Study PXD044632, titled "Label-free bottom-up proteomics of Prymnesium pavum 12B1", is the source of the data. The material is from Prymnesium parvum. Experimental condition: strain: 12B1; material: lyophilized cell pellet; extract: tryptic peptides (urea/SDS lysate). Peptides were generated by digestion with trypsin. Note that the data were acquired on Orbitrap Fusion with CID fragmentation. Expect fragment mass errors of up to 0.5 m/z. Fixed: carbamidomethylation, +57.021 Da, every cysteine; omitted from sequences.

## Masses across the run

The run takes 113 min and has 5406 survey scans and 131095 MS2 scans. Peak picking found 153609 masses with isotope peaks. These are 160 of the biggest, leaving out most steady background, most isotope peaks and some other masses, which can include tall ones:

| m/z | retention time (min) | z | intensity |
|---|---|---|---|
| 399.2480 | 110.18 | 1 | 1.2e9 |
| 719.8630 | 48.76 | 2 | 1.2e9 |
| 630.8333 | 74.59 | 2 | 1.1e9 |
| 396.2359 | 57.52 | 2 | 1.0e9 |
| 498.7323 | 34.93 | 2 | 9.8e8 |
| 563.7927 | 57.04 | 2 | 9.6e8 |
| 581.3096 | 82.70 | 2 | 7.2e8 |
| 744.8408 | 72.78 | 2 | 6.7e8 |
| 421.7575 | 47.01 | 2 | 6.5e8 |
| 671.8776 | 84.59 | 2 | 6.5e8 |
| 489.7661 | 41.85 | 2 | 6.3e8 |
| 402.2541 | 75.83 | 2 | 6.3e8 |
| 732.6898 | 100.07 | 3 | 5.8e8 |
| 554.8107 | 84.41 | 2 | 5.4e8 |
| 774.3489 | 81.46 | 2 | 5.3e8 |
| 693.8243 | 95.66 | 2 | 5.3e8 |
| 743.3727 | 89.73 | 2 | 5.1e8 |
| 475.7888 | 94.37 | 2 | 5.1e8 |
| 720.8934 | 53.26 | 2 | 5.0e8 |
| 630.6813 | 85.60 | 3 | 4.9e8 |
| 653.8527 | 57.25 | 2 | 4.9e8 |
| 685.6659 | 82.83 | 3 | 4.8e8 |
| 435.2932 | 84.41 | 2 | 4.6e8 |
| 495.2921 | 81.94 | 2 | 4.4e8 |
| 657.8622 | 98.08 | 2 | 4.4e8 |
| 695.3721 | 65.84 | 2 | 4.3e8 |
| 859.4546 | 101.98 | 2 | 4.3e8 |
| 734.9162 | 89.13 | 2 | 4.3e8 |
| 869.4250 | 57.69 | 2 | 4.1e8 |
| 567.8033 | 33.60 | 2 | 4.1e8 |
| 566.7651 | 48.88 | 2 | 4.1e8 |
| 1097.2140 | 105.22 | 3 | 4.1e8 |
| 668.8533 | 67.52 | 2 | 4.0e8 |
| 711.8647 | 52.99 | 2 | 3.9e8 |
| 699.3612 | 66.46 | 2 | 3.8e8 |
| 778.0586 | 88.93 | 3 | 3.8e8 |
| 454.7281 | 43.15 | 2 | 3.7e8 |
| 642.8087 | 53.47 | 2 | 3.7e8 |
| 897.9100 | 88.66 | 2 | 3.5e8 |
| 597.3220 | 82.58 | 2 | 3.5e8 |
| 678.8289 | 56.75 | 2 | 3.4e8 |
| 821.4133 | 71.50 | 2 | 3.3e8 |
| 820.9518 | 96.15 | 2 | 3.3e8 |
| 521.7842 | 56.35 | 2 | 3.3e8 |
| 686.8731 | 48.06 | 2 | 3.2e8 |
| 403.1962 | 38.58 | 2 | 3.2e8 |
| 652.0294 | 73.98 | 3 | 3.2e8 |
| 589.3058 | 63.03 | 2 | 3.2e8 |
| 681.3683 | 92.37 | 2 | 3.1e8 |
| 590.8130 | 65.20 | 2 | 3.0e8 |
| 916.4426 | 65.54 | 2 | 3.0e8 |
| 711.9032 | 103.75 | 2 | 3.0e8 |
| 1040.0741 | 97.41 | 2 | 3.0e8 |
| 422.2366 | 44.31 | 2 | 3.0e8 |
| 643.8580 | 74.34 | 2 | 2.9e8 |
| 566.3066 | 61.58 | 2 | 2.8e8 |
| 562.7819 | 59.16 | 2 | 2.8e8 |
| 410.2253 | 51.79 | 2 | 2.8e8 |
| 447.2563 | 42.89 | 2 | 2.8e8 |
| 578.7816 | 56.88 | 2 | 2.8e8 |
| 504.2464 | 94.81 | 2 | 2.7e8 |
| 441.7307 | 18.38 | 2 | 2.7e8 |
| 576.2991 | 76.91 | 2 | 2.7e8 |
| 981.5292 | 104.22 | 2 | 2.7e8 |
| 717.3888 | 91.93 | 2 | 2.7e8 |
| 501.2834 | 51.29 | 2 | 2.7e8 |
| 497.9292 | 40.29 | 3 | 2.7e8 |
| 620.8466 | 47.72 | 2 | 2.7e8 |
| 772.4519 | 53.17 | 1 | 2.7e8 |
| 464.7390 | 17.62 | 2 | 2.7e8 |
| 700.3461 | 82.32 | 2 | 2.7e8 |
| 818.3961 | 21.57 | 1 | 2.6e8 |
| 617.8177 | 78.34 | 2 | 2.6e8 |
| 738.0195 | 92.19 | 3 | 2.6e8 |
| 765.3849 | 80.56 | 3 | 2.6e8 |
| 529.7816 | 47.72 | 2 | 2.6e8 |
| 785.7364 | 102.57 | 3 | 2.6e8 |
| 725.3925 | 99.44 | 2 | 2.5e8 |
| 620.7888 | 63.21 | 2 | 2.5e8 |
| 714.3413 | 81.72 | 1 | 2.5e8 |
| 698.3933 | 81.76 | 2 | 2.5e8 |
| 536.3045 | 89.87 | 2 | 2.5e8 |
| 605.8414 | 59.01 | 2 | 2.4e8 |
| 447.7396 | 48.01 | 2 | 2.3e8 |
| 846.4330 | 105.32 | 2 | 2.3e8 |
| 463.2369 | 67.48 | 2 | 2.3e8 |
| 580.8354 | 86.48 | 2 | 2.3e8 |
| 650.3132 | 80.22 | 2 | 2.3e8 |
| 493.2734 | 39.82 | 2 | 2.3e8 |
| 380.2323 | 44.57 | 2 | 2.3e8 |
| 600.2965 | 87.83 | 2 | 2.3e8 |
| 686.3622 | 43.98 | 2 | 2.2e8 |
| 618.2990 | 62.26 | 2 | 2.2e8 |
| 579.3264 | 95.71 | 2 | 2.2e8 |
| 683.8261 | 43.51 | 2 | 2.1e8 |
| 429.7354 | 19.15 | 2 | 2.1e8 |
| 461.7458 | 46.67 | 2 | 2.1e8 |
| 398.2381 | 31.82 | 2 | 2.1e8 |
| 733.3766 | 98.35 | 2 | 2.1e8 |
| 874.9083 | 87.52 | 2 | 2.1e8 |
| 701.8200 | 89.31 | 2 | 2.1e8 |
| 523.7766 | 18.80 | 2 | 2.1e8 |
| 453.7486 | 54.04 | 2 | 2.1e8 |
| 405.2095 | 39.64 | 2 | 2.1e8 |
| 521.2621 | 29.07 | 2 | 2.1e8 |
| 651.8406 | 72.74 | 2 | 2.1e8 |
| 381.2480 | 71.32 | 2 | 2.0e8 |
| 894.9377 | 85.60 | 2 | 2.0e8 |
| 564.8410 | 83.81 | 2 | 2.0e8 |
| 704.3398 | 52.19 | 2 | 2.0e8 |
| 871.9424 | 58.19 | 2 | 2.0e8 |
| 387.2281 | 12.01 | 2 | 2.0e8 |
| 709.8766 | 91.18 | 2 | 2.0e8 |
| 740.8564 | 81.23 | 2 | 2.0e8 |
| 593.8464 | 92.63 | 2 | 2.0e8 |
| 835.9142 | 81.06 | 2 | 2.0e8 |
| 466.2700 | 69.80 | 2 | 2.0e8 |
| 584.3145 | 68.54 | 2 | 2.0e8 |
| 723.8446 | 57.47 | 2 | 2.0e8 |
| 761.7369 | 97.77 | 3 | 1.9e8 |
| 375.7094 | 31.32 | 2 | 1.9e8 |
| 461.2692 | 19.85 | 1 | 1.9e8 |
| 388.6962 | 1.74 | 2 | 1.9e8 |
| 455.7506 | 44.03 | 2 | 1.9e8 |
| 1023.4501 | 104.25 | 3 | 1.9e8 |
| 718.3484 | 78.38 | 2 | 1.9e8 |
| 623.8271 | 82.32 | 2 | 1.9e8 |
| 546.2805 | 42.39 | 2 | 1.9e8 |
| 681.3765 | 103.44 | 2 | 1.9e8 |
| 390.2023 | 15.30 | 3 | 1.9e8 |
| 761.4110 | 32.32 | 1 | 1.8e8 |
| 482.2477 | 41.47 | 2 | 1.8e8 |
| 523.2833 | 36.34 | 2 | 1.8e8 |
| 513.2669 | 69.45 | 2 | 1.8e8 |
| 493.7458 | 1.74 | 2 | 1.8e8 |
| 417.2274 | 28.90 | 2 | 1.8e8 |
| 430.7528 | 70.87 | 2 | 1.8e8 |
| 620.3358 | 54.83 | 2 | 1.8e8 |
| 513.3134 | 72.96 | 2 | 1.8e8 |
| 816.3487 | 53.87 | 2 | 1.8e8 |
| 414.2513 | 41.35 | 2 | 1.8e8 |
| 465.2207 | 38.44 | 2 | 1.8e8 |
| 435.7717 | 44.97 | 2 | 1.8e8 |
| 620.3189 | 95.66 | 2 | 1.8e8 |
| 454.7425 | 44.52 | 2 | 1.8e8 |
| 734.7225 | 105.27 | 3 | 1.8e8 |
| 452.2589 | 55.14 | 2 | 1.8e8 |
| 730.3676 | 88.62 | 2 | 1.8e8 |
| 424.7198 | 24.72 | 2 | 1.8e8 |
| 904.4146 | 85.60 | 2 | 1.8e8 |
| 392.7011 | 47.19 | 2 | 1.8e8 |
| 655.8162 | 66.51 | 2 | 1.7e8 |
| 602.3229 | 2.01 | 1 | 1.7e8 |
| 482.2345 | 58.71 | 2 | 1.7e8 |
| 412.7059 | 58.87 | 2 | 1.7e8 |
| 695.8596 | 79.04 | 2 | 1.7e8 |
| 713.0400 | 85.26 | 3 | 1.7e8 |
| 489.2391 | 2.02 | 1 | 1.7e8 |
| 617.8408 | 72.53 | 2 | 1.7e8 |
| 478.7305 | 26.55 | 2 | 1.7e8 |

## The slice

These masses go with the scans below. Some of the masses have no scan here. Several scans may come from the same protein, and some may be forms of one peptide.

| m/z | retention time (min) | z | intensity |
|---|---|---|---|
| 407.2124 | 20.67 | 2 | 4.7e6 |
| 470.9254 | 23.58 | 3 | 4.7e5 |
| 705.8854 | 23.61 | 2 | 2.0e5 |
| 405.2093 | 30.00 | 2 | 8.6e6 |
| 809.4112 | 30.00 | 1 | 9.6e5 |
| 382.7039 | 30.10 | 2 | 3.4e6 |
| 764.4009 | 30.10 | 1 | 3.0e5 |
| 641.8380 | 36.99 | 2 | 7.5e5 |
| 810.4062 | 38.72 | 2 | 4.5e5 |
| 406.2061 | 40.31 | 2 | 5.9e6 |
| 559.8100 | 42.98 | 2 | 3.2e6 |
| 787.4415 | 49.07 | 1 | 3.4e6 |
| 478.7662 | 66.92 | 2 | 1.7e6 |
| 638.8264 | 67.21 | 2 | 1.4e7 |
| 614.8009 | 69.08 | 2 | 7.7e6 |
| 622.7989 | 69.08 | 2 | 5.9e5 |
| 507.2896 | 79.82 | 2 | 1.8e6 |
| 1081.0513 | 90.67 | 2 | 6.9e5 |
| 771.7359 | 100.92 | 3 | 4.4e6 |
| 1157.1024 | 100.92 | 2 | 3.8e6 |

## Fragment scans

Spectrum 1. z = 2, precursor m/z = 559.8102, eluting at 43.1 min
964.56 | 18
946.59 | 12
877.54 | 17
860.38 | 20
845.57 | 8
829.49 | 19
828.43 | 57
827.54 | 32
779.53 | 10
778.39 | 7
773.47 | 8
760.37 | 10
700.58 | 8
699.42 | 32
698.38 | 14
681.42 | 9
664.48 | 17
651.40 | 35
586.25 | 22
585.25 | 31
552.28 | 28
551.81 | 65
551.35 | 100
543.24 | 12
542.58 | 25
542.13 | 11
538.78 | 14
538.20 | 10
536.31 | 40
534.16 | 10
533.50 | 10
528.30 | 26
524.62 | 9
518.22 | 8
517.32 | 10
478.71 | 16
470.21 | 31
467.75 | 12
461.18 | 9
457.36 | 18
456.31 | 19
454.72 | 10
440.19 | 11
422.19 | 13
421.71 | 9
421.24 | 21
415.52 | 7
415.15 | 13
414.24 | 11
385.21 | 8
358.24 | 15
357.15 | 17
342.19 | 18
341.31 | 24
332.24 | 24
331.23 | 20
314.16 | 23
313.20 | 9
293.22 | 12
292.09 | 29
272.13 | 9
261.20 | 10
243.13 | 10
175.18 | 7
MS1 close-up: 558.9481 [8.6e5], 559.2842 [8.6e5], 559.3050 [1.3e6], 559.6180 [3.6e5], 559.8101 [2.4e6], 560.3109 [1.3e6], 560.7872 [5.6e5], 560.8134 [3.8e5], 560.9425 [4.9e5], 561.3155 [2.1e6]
Fragment matches:
175.18	y1 +R
385.21	y3 +PL
456.31	y4 +A
585.25	y5 +E
698.38	y6 +L
827.54	y7 +E
414.24	y7²⁺
292.09	b2 +YK
421.24	b3 +E
534.16	b4 +L
681.42	y6-NH3
517.32	b4-NH3
Putative peptide: YKELEAPLR (prob. 0.99)
From: PsbP C-terminal domain-containing protein (AB1Y20_006732, A0AB34IZ79)

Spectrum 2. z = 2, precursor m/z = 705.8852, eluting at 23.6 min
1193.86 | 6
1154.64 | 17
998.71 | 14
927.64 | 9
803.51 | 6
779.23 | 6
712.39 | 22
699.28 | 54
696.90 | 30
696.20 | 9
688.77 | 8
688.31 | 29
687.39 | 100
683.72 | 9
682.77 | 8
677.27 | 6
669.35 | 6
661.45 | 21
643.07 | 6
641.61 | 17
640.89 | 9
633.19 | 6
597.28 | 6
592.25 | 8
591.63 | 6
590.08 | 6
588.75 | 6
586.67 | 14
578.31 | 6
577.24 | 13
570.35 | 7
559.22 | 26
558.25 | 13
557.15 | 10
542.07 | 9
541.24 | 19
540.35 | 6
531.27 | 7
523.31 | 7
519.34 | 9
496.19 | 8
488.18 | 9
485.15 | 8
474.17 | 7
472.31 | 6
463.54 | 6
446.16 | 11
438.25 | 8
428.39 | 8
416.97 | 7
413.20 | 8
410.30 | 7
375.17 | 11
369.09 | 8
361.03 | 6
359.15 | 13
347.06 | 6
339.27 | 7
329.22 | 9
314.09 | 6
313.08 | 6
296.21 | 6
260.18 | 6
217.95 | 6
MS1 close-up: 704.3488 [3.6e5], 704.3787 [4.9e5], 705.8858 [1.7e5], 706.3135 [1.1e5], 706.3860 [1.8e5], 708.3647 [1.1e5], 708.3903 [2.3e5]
Fragment matches:
474.17	y4
699.28	y6 +PQ
927.64	y8 +LD
998.71	y9 +A
1154.64	y11 +GV
413.20	b4
712.39	b7 +ALD
329.22	y3-NH3
296.21	b3-H2O
696.90	p-H2O²⁺
Putative peptide: KQGVALDPQQQAK (prob. 0.99)
From: Ribosome biogenesis protein NOP53 (AB1Y20_007797, A0AB34IUT3)

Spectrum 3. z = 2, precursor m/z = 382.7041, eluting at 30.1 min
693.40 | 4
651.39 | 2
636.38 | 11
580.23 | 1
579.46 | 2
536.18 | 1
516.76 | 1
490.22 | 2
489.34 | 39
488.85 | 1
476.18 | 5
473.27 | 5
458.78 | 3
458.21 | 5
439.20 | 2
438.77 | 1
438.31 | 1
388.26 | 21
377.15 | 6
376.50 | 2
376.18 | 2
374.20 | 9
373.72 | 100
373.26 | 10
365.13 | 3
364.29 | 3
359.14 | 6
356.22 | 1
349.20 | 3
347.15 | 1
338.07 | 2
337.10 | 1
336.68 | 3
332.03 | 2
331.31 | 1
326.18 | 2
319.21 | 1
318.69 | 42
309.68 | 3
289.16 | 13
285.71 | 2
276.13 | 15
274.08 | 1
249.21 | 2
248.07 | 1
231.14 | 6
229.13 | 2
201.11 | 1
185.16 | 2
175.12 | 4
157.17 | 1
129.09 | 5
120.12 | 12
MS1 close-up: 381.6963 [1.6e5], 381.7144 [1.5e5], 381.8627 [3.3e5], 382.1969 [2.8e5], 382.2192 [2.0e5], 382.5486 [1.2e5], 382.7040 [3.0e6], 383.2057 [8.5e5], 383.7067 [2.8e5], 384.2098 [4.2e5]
Fragment matches:
175.12	y1 +R
289.16	y2 +N
388.26	y3 +V
489.34	y4 +T
636.38	y5 +F
318.69	y5²⁺
693.40	y6 +G
129.09	b2 +AG
276.13	b3 +F
377.15	b4 +T
476.18	b5 +V
359.14	b4-H2O
458.21	b5-H2O
349.20	a4
373.72	p-H2O²⁺
120.12	imm(F)
490.22	y4 M+1
Putative peptide: AGFTVNR (prob. 0.99)
From: PsbP C-terminal domain-containing protein (AB1Y20_006732, A0AB34IZ79)

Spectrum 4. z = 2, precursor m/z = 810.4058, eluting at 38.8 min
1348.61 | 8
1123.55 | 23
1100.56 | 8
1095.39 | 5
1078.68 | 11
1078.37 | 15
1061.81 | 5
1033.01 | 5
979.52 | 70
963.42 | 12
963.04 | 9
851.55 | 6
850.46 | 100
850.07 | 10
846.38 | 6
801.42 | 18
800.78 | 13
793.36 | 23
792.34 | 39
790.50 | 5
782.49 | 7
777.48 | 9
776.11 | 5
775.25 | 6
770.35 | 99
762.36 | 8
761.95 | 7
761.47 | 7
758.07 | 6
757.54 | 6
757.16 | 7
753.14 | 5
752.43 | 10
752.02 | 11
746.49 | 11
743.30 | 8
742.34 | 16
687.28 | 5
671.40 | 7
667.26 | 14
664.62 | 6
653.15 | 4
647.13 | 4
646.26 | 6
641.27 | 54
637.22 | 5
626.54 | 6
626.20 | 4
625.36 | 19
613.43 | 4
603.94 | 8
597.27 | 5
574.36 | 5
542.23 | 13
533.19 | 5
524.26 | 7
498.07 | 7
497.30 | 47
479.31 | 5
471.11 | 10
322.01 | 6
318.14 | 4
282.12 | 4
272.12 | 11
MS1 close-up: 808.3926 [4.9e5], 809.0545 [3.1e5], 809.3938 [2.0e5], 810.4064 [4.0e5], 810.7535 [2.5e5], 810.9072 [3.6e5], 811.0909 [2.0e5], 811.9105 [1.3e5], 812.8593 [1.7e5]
Fragment matches:
272.12	y2 +PR
497.30	y4 +PQ
625.36	y5 +Q
850.46	y7 +PQ
979.52	y8 +E
1078.68	y9 +V
746.49	y14²⁺
471.11	b6
542.23	b7 +A
641.27	b8 +V
770.35	b9 +E
1123.55	b12 +PQQ
1348.61	b14 +PQ
479.31	y4-H2O
524.26	b7-H2O
752.43	b9-H2O
742.34	a9
801.42	p-H2O²⁺
626.20	y5 M+1
851.55	y7 M+1
Putative peptide: GAAAAEAVEPQQPQPR (prob. 0.99)
From: Ribosome biogenesis protein NOP53 (AB1Y20_007797, A0AB34IUT3)

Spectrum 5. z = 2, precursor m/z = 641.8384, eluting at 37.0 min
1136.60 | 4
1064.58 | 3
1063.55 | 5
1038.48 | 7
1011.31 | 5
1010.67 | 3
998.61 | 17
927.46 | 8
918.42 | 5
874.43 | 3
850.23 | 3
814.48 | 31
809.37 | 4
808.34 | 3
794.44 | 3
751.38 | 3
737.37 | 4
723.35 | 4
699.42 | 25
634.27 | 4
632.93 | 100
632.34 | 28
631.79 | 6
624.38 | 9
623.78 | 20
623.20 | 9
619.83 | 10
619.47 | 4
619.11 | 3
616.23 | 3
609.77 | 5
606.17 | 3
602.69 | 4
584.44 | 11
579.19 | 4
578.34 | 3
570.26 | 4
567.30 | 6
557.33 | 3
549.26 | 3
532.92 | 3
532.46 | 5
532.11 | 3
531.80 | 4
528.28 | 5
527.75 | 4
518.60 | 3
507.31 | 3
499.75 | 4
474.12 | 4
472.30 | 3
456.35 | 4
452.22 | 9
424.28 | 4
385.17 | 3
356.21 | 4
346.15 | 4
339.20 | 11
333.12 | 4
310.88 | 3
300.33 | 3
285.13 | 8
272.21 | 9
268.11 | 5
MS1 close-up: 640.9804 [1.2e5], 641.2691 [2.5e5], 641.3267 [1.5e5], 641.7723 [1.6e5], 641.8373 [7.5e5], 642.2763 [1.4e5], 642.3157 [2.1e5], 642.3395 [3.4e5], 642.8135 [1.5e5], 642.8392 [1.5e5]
Relative to scan 2, this peptide measures about 128.09 Da lighter. Recurring here: scan 2's y6, y8 and y9. Moved by the same mass: scan 2's b4 to 285.13 (b3 here), y4 to 346.15 (y3 here).
Fragment matches:
346.15	y3 +QAK
699.42	y6 +PQQ
814.48	y7 +D
927.46	y8 +L
998.61	y9 +A
285.13	b3 +QGV
356.21	b4 +A
809.37	b8
456.35	y4-H2O
268.11	b3-NH3
339.20	b4-NH3
452.22	b5-NH3
567.30	b6-NH3
584.44	b6 or y5-H2O
632.93	p-H2O²⁺
Putative peptide: QGVALDPQQQAK (prob. 0.99)
From: Ribosome biogenesis protein NOP53 (AB1Y20_007797, A0AB34IUT3)

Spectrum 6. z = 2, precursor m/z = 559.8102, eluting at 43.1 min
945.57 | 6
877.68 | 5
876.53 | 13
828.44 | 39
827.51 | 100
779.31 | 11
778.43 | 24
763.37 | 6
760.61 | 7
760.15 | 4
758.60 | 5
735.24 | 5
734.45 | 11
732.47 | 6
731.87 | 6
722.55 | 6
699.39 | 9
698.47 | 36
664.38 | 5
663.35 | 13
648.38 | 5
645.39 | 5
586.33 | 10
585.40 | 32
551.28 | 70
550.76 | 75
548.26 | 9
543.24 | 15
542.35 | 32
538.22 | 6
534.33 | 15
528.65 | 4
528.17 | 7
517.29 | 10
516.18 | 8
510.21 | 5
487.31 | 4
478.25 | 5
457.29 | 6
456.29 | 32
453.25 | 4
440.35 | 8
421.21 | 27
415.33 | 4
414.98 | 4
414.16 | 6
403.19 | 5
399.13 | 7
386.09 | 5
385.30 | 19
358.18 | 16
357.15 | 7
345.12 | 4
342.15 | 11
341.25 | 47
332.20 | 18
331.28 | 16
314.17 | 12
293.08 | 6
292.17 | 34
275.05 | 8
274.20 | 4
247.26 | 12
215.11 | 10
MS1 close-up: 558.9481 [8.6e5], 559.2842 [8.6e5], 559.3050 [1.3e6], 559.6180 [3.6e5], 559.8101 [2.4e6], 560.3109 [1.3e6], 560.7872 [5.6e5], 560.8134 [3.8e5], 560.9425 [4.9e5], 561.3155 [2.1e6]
Same precursor as scan 1 and at about the same time. Recurring here: that scan's b2, b3, b4, y3, y4, y5, y6 and y7.
Fragment matches:
385.30	y3 +PLR
456.29	y4 +A
585.40	y5 +E
698.47	y6 +L
827.51	y7 +E
292.17	b2 +YK
421.21	b3 +E
534.33	b4 +L
663.35	b5 +E
332.20	b5²⁺
734.45	b6 +A
274.20	b2-H2O
403.19	b3-H2O
517.29	b4-NH3
645.39	b5-H2O
550.76	p-H2O²⁺
457.29	y4 M+1
586.33	y5 M+1
664.38	b5 M+1
699.39	y6 M+1
828.44	y7 M+1
Putative peptide: YKELEAPLR (prob. 0.99)
From: PsbP C-terminal domain-containing protein (AB1Y20_006732, A0AB34IZ79)

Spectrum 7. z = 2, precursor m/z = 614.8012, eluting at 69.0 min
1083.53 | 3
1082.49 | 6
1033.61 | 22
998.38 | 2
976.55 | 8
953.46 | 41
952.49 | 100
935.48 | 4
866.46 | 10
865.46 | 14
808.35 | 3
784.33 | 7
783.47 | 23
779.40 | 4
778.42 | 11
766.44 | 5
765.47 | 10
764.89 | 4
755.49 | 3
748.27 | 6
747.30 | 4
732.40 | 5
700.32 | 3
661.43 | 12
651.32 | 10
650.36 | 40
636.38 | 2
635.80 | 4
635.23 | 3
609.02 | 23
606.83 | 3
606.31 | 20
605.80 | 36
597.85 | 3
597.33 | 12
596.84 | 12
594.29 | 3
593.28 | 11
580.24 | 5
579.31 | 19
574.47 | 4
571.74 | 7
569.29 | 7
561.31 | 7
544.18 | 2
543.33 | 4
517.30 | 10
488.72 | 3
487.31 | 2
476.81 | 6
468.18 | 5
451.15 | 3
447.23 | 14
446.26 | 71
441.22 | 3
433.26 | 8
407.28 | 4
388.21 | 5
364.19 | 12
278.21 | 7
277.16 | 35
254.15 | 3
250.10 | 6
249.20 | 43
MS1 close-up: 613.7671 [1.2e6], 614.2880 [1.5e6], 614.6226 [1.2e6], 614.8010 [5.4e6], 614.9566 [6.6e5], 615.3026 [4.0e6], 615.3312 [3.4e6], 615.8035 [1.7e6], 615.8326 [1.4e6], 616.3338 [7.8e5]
Fragment matches:
278.21	y2 +MK
446.26	y4 +PA
593.28	y5 +F
650.36	y6 +G
778.42	y7 +Q
865.46	y8 +S
952.49	y9 +S
476.81	y9²⁺
277.16	b2 +YL
364.19	b3 +S
451.15	b4 +S
579.31	b5 +Q
783.47	b7 +GF
1082.49	b10 +PAM
935.48	y9-NH3
561.31	b5-H2O
765.47	b7-H2O
249.20	a2
605.80	p-H2O²⁺
447.23	y4 M+1
580.24	b5 M+1
594.29	y5 M+1
651.32	y6 M+1
779.40	y7 M+1
784.33	b7 M+1
866.46	y8 M+1
953.46	y9 M+1
1083.53	b10 M+1
Putative peptide: YLSSQGFPAMK (prob. 0.99)
From: PsbP C-terminal domain-containing protein (AB1Y20_006732, A0AB34IZ79)

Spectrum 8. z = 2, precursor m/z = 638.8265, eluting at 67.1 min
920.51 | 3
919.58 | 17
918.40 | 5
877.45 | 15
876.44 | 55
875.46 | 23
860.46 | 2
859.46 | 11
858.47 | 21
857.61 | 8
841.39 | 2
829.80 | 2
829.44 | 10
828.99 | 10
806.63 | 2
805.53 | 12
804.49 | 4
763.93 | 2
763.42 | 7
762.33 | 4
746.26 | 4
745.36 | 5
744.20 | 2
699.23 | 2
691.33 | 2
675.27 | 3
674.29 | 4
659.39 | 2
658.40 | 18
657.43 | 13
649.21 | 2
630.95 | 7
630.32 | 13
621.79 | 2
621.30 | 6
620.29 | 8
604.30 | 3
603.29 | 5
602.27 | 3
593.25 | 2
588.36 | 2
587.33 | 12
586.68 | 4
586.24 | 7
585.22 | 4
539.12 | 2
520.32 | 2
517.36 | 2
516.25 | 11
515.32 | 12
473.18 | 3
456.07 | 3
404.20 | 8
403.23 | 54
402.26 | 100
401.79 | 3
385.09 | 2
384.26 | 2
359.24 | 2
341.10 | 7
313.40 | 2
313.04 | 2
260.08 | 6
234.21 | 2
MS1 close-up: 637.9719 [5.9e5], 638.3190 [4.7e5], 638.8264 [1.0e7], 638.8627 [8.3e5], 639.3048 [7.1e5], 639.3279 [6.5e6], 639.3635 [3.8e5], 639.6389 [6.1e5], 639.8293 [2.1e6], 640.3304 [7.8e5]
Fragment matches:
234.21	y2 +SK
402.26	y4 +PA
515.32	y5 +I
657.43	y7 +AA
804.49	y8 +F
260.08	b3 +GDS
359.24	b4 +V
473.18	b5 +N
620.29	b6 +F
691.33	b7 +A
762.33	b8 +A
875.46	b9 +I
384.26	y4-H2O
341.10	b4-H2O
602.27	b6-H2O
603.29	b6-NH3
674.29	b7-NH3
745.36	b8-NH3
858.47	b9-NH3
859.46	b9-NH3 M+1
Putative peptide: GDSVNFAAIPASK (prob. 0.99)
From: PsbP C-terminal domain-containing protein (AB1Y20_006732, A0AB34IZ79)

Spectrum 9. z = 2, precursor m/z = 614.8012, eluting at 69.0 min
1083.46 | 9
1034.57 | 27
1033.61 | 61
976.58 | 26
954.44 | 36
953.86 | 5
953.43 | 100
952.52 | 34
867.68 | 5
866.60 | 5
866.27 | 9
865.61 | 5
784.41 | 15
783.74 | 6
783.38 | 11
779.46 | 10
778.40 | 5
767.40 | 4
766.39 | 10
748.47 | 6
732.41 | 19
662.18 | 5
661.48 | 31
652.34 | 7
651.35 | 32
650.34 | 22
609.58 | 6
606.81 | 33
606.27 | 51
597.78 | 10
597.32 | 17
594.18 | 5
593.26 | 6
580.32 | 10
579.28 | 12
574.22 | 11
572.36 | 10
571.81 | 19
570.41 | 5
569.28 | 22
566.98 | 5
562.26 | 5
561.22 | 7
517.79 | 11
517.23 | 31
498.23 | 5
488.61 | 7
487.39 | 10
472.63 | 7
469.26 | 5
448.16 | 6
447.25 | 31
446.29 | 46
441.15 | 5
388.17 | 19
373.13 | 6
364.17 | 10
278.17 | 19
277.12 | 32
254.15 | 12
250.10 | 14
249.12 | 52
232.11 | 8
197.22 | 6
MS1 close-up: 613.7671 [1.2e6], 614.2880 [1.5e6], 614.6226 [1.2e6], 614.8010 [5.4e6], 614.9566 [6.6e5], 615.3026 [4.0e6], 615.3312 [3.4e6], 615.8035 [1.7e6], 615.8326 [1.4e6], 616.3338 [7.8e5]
The same precursor as scan 7 and at about the same time. Shared peaks include scan 7's b5, b7, y2, y4, y5, y6, y7 and y9.
Fragment matches:
278.17	y2 +MK
446.29	y4 +PA
593.26	y5 +F
650.34	y6 +G
778.40	y7 +Q
952.52	y9 +SS
277.12	b2 +YL
364.17	b3 +S
579.28	b5 +SQ
783.38	b7 +GF
561.22	b5-H2O
766.39	b7-NH3
249.12	a2
606.27	p-H2O²⁺
767.40	b7-NH3 M+1
Putative peptide: YLSSQGFPAMK (prob. 0.99)
From: PsbP C-terminal domain-containing protein (AB1Y20_006732, A0AB34IZ79)

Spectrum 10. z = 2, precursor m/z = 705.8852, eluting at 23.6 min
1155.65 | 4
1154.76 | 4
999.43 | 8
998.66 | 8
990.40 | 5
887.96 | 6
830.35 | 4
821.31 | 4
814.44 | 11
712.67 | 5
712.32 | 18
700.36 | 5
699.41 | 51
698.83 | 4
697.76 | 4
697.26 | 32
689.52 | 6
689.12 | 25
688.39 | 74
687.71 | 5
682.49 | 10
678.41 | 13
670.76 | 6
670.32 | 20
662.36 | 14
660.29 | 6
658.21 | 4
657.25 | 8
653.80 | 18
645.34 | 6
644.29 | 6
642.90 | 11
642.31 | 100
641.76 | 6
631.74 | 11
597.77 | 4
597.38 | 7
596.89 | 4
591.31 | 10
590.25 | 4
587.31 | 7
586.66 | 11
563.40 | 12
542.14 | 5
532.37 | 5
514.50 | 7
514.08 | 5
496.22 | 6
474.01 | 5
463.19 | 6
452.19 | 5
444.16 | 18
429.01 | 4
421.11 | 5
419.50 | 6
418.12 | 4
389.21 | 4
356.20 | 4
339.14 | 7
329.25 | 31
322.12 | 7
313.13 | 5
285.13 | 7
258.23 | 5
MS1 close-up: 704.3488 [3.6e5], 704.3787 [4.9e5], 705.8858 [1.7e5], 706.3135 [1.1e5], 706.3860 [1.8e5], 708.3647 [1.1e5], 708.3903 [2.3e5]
The same precursor as scan 2 and at about the same time. The peaks in common include scan 2's b7, y6, y9 and y11.
Fragment matches:
699.41	y6
814.44	y7 +D
998.66	y9 +AL
1154.76	y11 +GV
642.31	y12²⁺ +Q
597.38	b6
712.32	b7 +D
329.25	y3-NH3
697.26	p-H2O²⁺
700.36	y6 M+1
Putative peptide: KQGVALDPQQQAK (prob. 0.95)
From: Ribosome biogenesis protein NOP53 (AB1Y20_007797, A0AB34IUT3)

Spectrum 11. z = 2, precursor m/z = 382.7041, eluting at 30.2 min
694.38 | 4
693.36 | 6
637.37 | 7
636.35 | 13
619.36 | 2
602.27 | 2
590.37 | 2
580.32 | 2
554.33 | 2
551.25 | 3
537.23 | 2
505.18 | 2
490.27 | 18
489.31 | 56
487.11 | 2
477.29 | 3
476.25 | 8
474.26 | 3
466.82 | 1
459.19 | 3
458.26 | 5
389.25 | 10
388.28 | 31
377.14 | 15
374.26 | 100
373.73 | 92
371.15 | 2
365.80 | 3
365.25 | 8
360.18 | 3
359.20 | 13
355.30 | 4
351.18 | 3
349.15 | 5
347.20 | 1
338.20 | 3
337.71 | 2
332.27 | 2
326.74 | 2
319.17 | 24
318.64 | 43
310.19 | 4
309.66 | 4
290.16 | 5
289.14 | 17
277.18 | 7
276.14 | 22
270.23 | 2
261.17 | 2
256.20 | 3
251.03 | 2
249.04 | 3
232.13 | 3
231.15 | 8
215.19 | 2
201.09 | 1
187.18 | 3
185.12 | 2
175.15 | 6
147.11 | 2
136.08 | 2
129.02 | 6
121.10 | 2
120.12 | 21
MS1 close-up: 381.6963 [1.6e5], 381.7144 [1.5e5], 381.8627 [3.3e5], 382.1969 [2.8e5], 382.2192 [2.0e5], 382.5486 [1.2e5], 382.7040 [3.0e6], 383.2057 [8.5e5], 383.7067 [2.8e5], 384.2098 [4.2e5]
Same precursor as scan 3 and at about the same time. Shared peaks include scan 3's b5, y1, y2, y3, y4, y5, y5²⁺ and y6.
Fragment matches:
175.15	y1 +R
289.14	y2 +N
388.28	y3 +V
489.31	y4 +T
636.35	y5 +F
318.64	y5²⁺
693.36	y6 +G
129.02	b2 +AG
276.14	b3 +F
377.14	b4 +T
476.25	b5 +V
590.37	b6 +N
359.20	b4-H2O
458.26	b5-H2O
349.15	a4
373.73	p-H2O²⁺
120.12	imm(F)
360.18	b4-H2O M+1
389.25	y3 M+1
477.29	b5 M+1
490.27	y4 M+1
637.37	y5 M+1
Putative peptide: AGFTVNR (prob. 0.99)
From: PsbP C-terminal domain-containing protein (AB1Y20_006732, A0AB34IZ79)

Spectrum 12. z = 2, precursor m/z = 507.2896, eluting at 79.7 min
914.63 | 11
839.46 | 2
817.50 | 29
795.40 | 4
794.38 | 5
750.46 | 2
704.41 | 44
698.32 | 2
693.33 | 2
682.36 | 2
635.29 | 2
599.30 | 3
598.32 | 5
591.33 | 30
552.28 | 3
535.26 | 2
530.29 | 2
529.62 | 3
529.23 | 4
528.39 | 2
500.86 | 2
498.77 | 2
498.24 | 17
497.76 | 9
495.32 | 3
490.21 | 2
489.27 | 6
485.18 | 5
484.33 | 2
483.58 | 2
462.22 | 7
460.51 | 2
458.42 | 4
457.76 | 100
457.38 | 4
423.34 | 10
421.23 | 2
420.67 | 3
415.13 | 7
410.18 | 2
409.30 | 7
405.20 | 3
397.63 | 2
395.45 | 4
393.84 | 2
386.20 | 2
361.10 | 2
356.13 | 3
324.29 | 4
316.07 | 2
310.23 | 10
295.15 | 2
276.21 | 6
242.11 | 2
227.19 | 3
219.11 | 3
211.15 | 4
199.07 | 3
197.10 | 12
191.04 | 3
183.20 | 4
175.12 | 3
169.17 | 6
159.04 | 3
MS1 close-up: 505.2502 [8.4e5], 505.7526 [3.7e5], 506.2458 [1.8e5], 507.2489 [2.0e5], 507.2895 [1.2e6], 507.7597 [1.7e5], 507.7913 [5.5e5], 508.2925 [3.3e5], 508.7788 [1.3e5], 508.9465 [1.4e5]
Fragment matches:
175.12	y1 +R
361.10	y2 +W
462.22	y3 +T
591.33	y4 +E
704.41	y5 +I
817.50	y6 +I
409.30	y6²⁺
914.63	y7 +P
457.76	y7²⁺
197.10	b2 +VP
310.23	b3 +I
423.34	b4 +I
552.28	b5 +E
839.46	b7 +TW
169.17	a2
498.24	p-H2O²⁺
159.04	imm(W)
Putative peptide: VPIIETWR (prob. 0.99)
From: NADP-dependent oxidoreductase domain-containing protein (AB1Y20_018573, A0AB34JS90)

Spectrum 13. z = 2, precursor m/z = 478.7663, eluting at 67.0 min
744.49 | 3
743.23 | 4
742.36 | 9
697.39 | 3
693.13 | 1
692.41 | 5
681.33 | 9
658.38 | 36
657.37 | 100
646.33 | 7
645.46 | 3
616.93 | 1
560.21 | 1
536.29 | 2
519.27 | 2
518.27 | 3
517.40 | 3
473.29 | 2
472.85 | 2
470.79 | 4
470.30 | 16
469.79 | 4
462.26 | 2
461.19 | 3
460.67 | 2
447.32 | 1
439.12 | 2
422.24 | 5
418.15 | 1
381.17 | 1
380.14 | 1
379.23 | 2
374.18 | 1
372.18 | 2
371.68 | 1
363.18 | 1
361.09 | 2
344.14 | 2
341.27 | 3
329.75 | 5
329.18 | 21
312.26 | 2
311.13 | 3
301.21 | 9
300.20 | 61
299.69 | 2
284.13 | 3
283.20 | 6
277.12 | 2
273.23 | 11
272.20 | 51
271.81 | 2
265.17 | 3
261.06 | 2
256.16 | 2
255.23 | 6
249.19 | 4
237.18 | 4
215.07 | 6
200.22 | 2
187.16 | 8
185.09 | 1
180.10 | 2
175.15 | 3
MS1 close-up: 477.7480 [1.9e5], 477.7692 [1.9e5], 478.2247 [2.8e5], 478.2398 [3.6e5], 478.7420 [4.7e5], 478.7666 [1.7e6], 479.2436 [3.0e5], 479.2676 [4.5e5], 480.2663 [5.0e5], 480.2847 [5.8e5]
Fragment matches: nothing assigned
Putative peptide: no confident match

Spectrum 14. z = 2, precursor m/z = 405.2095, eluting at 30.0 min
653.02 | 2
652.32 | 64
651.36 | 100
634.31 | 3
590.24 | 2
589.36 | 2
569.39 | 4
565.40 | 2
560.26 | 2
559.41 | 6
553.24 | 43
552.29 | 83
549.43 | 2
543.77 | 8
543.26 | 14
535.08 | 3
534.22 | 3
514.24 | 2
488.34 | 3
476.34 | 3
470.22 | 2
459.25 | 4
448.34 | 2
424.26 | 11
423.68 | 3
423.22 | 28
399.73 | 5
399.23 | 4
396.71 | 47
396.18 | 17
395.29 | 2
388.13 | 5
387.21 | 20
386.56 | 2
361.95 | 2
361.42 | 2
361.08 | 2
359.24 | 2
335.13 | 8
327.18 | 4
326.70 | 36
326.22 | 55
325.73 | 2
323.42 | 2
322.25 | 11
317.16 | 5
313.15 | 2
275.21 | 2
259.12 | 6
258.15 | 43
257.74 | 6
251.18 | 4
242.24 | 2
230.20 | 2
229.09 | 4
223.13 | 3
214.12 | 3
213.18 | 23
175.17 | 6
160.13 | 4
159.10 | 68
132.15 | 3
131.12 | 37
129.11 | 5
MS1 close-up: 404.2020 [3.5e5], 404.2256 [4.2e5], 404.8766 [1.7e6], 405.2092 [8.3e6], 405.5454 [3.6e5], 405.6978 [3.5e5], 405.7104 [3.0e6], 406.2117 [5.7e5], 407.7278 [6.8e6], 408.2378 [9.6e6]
Fragment matches:
175.17	y1 +R
322.25	y2 +F
423.22	y3 +T
552.29	y4 +E
651.36	y5 +V
326.22	y5²⁺
159.10	b2 +SA
258.15	b3 +V
387.21	b4 +E
488.34	b5 +T
534.22	y4-H2O
634.31	y5-NH3
470.22	b5-H2O
131.12	a2
396.18	p-H2O²⁺
388.13	b4 M+1
Putative peptide: SAVETFR (prob. 0.99)
From: PsbP C-terminal domain-containing protein (AB1Y20_006732, A0AB34IZ79)

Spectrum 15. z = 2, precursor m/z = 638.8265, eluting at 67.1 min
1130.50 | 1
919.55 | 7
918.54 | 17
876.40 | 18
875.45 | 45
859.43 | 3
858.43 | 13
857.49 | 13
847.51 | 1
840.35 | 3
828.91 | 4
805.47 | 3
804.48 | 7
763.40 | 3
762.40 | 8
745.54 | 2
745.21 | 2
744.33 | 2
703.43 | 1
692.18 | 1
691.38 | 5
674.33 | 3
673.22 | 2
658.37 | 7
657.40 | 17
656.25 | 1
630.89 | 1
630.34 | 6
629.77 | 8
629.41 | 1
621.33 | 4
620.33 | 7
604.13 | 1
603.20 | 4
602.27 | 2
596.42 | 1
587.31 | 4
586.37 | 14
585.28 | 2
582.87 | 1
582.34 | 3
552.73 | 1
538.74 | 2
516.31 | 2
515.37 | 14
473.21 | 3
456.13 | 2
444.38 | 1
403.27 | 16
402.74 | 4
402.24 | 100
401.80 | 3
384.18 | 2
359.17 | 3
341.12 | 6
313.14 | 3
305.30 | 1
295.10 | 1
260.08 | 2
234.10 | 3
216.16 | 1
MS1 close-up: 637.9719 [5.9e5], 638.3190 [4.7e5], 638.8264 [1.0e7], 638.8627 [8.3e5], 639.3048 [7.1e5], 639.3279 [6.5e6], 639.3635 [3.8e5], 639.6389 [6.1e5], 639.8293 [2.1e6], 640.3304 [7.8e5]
Same precursor as scan 8 and at about the same time. Recurring here: that scan's b7, b8, b9, y2, y4, y5, y7 and y8.
Fragment matches:
234.10	y2 +SK
402.24	y4 +PA
515.37	y5 +I
586.37	y6 +A
657.40	y7 +A
804.48	y8 +F
402.74	y8²⁺
918.54	y9 +N
359.17	b4
473.21	b5 +N
620.33	b6 +F
691.38	b7 +A
762.40	b8 +A
875.45	b9 +I
384.18	y4-H2O
341.12	b4-H2O
602.27	b6-H2O
603.20	b6-NH3
674.33	b7-NH3
857.49	b9-H2O
629.77	p-H2O²⁺
516.31	y5 M+1
587.31	y6 M+1
604.13	b6-NH3 M+1
658.37	y7 M+1
692.18	b7 M+1
763.40	b8 M+1
805.47	y8 M+1
876.40	b9 M+1
919.55	y9 M+1
Putative peptide: GDSVNFAAIPASK (prob. 0.99)
From: PsbP C-terminal domain-containing protein (AB1Y20_006732, A0AB34IZ79)

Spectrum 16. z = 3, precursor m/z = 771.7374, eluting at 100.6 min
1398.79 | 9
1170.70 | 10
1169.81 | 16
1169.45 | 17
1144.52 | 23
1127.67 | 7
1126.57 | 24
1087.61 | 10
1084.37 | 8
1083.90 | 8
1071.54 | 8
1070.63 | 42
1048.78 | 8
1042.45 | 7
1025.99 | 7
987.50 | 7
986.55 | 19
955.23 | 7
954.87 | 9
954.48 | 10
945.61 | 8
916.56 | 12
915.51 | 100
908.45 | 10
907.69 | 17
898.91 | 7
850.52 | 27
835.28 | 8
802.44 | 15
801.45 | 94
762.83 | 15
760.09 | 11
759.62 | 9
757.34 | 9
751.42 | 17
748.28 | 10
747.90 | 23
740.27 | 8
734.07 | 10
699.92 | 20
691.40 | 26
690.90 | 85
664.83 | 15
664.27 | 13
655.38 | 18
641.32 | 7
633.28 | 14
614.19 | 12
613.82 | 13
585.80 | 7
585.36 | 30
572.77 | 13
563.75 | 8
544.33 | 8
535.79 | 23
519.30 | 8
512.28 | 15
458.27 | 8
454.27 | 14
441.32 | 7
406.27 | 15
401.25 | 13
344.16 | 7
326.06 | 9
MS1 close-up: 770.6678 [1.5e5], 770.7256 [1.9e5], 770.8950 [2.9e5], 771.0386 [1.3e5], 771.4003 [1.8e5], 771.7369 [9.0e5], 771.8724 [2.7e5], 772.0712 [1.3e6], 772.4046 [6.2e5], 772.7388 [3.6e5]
Fragment matches:
406.27	y4
519.30	y5 +I
633.28	y6 +N
801.45	y8 +PA
401.25	y8²⁺
915.51	y9 +N
458.27	y9²⁺
986.55	y10 +A
1087.61	y11 +T
544.33	y11²⁺
1144.52	y12 +G
572.77	y12²⁺
454.27	b5
751.42	b8 +SPL
850.52	b9 +V
907.69	b10 +G
1070.63	b11 +Y
1169.81	b12 +V
585.36	b12²⁺
664.27	b14²⁺ +GT
1398.79	b15 +A
699.92	b15²⁺
954.48	b20²⁺
1084.37	b23²⁺ +DGS
1126.57	y12-H2O
655.38	b14-H2O²⁺
690.90	b15-H2O²⁺
747.90	b16-H2O²⁺
945.61	b20-H2O²⁺
802.44	y8 M+1
916.56	y9 M+1
987.50	y10 M+1
1071.54	b11 M+1
1127.67	y12-H2O M+1
1170.70	b12 M+1
Putative peptide: VPSGLSPLVGYVGTANPANIDGSK (prob. 0.99)
From: PsbP C-terminal domain-containing protein (AB1Y20_006732, A0AB34IZ79)

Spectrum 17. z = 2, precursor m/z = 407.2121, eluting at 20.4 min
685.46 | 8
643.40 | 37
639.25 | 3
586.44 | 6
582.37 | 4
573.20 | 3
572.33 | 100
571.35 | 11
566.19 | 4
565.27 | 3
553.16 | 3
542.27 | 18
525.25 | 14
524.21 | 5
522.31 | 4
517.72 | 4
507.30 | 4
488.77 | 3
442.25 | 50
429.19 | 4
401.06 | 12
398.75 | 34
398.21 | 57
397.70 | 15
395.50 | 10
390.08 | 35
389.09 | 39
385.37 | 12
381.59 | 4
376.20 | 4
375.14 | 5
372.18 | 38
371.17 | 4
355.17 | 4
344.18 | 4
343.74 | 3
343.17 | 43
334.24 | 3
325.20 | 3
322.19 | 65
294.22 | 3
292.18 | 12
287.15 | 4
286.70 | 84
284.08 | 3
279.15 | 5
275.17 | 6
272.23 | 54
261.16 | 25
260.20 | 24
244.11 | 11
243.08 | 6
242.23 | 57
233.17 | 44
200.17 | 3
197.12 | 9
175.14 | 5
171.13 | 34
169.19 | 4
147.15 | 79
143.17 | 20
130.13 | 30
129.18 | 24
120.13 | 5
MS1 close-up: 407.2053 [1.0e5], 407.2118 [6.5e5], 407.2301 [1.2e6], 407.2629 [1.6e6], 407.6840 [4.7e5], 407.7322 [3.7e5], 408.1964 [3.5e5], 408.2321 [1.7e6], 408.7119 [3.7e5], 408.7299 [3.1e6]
Fragment matches:
175.14	y1 +R
272.23	y2 +P
385.37	y3 +L
442.25	y4 +G
571.35	y5 +E
685.46	y6 +N
343.17	y6²⁺
129.18	b2 +GA
372.18	b4 +NE
429.19	b5 +G
542.27	b6 +L
355.17	b4-NH3
524.21	b6-H2O
525.25	b6-NH3
398.21	p-H2O²⁺
Putative peptide: GANEGLPR (prob. 0.90)
From: PsbP C-terminal domain-containing protein (AB1Y20_006732, A0AB34IZ79)

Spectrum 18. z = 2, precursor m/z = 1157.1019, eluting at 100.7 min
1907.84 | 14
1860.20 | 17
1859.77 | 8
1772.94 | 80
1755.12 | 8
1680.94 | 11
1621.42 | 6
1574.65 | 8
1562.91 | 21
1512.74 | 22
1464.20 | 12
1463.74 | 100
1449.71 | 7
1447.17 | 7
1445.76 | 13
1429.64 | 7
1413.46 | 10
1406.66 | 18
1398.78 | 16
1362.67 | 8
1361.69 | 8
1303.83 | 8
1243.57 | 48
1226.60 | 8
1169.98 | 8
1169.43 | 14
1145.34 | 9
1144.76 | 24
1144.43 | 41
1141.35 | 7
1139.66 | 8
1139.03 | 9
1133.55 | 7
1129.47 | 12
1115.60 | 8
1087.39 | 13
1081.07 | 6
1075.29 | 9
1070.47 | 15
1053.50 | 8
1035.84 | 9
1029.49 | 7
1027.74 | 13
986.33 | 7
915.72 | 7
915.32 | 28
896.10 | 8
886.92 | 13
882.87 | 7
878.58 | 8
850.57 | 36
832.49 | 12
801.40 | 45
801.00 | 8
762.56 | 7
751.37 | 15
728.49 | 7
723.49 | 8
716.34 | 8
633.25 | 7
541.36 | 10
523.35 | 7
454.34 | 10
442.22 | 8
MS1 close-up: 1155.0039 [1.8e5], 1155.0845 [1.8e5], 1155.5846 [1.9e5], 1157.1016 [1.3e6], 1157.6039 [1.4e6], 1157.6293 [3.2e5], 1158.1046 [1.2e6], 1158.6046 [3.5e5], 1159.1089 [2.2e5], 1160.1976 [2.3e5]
Same neutral mass as scan 16, at another charge and at about the same time. Shared peaks include that scan's b12, b15, y6, y8, y9, y10, y11 and y12.
Fragment matches:
633.25	y6
801.40	y8 +PA
915.32	y9 +N
986.33	y10 +A
1087.39	y11 +T
1144.43	y12 +G
1243.57	y13 +V
1406.66	y14 +Y
1463.74	y15 +G
1562.91	y16 +V
1772.94	y18 +PL
886.92	y18²⁺
1859.77	y19 +S
454.34	b5
541.36	b6 +S
751.37	b8 +PL
850.57	b9 +V
1169.43	b12 +GYV
1226.60	b13 +G
1398.78	b15 +TA
1512.74	b16 +N
1680.94	b18 +PA
1907.84	b20 +NI
1445.76	y15-H2O
523.35	b6-H2O
832.49	b9-H2O
1053.50	b11-NH3
723.49	a8 or y15-H2O²⁺
1070.47	b11 or y11-NH3
Putative peptide: VPSGLSPLVGYVGTANPANIDGSK (prob. 0.99)
From: PsbP C-terminal domain-containing protein (AB1Y20_006732, A0AB34IZ79)

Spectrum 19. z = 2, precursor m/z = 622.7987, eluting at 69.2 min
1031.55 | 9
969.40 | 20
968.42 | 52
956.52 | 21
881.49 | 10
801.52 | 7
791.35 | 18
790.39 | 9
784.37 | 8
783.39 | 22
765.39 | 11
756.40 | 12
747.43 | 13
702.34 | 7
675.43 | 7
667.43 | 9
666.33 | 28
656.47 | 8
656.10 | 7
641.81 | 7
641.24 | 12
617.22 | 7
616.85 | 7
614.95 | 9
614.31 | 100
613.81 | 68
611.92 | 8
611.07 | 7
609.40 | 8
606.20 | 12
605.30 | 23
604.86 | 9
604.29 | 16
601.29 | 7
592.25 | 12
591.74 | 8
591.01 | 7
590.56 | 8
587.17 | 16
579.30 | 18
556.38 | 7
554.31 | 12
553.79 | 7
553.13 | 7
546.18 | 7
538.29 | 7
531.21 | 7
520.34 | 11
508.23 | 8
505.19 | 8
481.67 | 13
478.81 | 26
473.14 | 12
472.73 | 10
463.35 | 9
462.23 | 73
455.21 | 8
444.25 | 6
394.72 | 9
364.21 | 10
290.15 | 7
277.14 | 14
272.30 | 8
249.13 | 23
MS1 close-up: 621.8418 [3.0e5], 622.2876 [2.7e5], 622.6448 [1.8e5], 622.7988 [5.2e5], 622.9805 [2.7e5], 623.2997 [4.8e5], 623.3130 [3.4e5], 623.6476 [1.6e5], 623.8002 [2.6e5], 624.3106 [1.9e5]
Compared with scan 7, this peptide measures about 16.00 Da heavier. Recurring here: that scan's b2, b3, b5 and b7. Moved by the same mass: scan 7's y4 to 462.23, y5 to 609.40, y6 to 666.33, y8 to 881.49, y9 to 968.42.
Fragment matches:
462.23	y4
609.40	y5 +F
666.33	y6 +G
881.49	y8 +SQ
968.42	y9 +S
277.14	b2 +YL
364.21	b3 +S
579.30	b5 +SQ
783.39	b7 +GF
444.25	y4-H2O
592.25	y5-NH3
765.39	b7-H2O
249.13	a2
613.81	p-H2O²⁺
463.35	y4 M+1
667.43	y6 M+1
784.37	b7 M+1
969.40	y9 M+1
Putative peptide: YLSSQGFPAM(+15.99)K (prob. 0.99)
From: PsbP C-terminal domain-containing protein (AB1Y20_006732, A0AB34IZ79)

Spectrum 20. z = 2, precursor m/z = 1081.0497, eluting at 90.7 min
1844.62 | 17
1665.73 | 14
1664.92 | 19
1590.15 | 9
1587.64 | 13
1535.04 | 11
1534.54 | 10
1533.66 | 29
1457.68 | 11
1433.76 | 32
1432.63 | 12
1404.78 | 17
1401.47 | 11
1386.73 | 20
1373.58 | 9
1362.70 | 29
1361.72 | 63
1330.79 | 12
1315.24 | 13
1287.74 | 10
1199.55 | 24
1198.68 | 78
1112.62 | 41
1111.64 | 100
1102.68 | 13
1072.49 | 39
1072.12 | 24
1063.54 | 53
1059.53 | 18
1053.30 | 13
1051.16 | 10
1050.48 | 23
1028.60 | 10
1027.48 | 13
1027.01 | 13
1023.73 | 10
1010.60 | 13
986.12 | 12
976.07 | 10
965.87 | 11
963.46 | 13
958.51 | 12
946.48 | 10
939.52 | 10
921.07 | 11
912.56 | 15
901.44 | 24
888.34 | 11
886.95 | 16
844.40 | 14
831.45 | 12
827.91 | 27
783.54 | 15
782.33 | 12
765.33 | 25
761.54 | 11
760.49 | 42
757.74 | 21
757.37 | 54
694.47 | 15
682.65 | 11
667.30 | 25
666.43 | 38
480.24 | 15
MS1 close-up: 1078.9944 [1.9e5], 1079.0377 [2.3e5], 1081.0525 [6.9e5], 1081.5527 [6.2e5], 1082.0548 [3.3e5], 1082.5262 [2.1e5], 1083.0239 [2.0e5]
Fragment matches:
757.37	y8
844.40	y9 +S
901.44	y10 +G
1111.64	y12 +PL
1198.68	y13 +S
1361.72	y14 +Y
1432.63	y15 +A
1533.66	y16 +T
1664.92	y17 +M
963.46	b9
1050.48	b10 +S
1404.78	b14
480.24	b5-NH3
782.33	b8-H2O
783.54	b8-NH3
946.48	b9-NH3
1386.73	b14-H2O
1072.49	p-H2O²⁺
1112.62	y12 M+1
1199.55	y13 M+1
1362.70	y14 M+1
1534.54	y16 M+1
1665.73	y17 M+1
Putative peptide: QLGVVMTAYSPLGSPGTGQAAR (prob. 0.90)
From: NADP-dependent oxidoreductase domain-containing protein (AB1Y20_018573, A0AB34JS90)

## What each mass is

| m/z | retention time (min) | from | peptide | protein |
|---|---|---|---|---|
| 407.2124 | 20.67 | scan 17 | GANEGLPR | PsbP C-terminal domain-containing protein (A0AB34IZ79) |
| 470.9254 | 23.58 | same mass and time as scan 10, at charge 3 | KQGVALDPQQQAK | Ribosome biogenesis protein NOP53 (A0AB34IUT3) |
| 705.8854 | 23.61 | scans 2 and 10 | KQGVALDPQQQAK | Ribosome biogenesis protein NOP53 (A0AB34IUT3) |
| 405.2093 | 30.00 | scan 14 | SAVETFR | PsbP C-terminal domain-containing protein (A0AB34IZ79) |
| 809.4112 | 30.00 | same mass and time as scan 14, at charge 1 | SAVETFR | PsbP C-terminal domain-containing protein (A0AB34IZ79) |
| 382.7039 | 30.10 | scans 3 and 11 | AGFTVNR | PsbP C-terminal domain-containing protein (A0AB34IZ79) |
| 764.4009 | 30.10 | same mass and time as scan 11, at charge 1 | AGFTVNR | PsbP C-terminal domain-containing protein (A0AB34IZ79) |
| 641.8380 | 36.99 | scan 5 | QGVALDPQQQAK | Ribosome biogenesis protein NOP53 (A0AB34IUT3) |
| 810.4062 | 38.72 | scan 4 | GAAAAEAVEPQQPQPR | Ribosome biogenesis protein NOP53 (A0AB34IUT3) |
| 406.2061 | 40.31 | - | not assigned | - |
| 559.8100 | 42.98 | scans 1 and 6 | YKELEAPLR | PsbP C-terminal domain-containing protein (A0AB34IZ79) |
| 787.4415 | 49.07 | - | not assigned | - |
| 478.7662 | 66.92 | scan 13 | not assigned | - |
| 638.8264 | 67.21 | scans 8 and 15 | GDSVNFAAIPASK | PsbP C-terminal domain-containing protein (A0AB34IZ79) |
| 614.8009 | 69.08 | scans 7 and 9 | YLSSQGFPAMK | PsbP C-terminal domain-containing protein (A0AB34IZ79) |
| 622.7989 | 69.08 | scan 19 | YLSSQGFPAM(+15.99)K | PsbP C-terminal domain-containing protein (A0AB34IZ79) |
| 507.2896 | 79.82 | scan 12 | VPIIETWR | NADP-dependent oxidoreductase domain-containing protein (A0AB34JS90) |
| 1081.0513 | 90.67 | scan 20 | QLGVVMTAYSPLGSPGTGQAAR | NADP-dependent oxidoreductase domain-containing protein (A0AB34JS90) |
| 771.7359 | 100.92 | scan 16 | VPSGLSPLVGYVGTANPANIDGSK | PsbP C-terminal domain-containing protein (A0AB34IZ79) |
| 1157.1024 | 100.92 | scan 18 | VPSGLSPLVGYVGTANPANIDGSK | PsbP C-terminal domain-containing protein (A0AB34IZ79) |

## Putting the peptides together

- Scans 1, 3, 6, 7, 8, 9, 11, 14, 15, 16, 17, 18 and 19: 7 peptides of PsbP C-terminal domain-containing protein (AB1Y20_006732, A0AB34IZ79). These scans cover residues 49-56, 64-98, 142-154, 211-217 and 242-257 of its 270 residues.
- Scans 2, 4, 5 and 10: 3 peptides of Ribosome biogenesis protein NOP53 (AB1Y20_007797, A0AB34IUT3). These scans cover residues 117-129 and 173-188 of its 274 residues.
- Scans 12 and 20: 2 peptides of NADP-dependent oxidoreductase domain-containing protein (AB1Y20_018573, A0AB34JS90). These scans cover residues 169-176 and 233-254 of its 365 residues.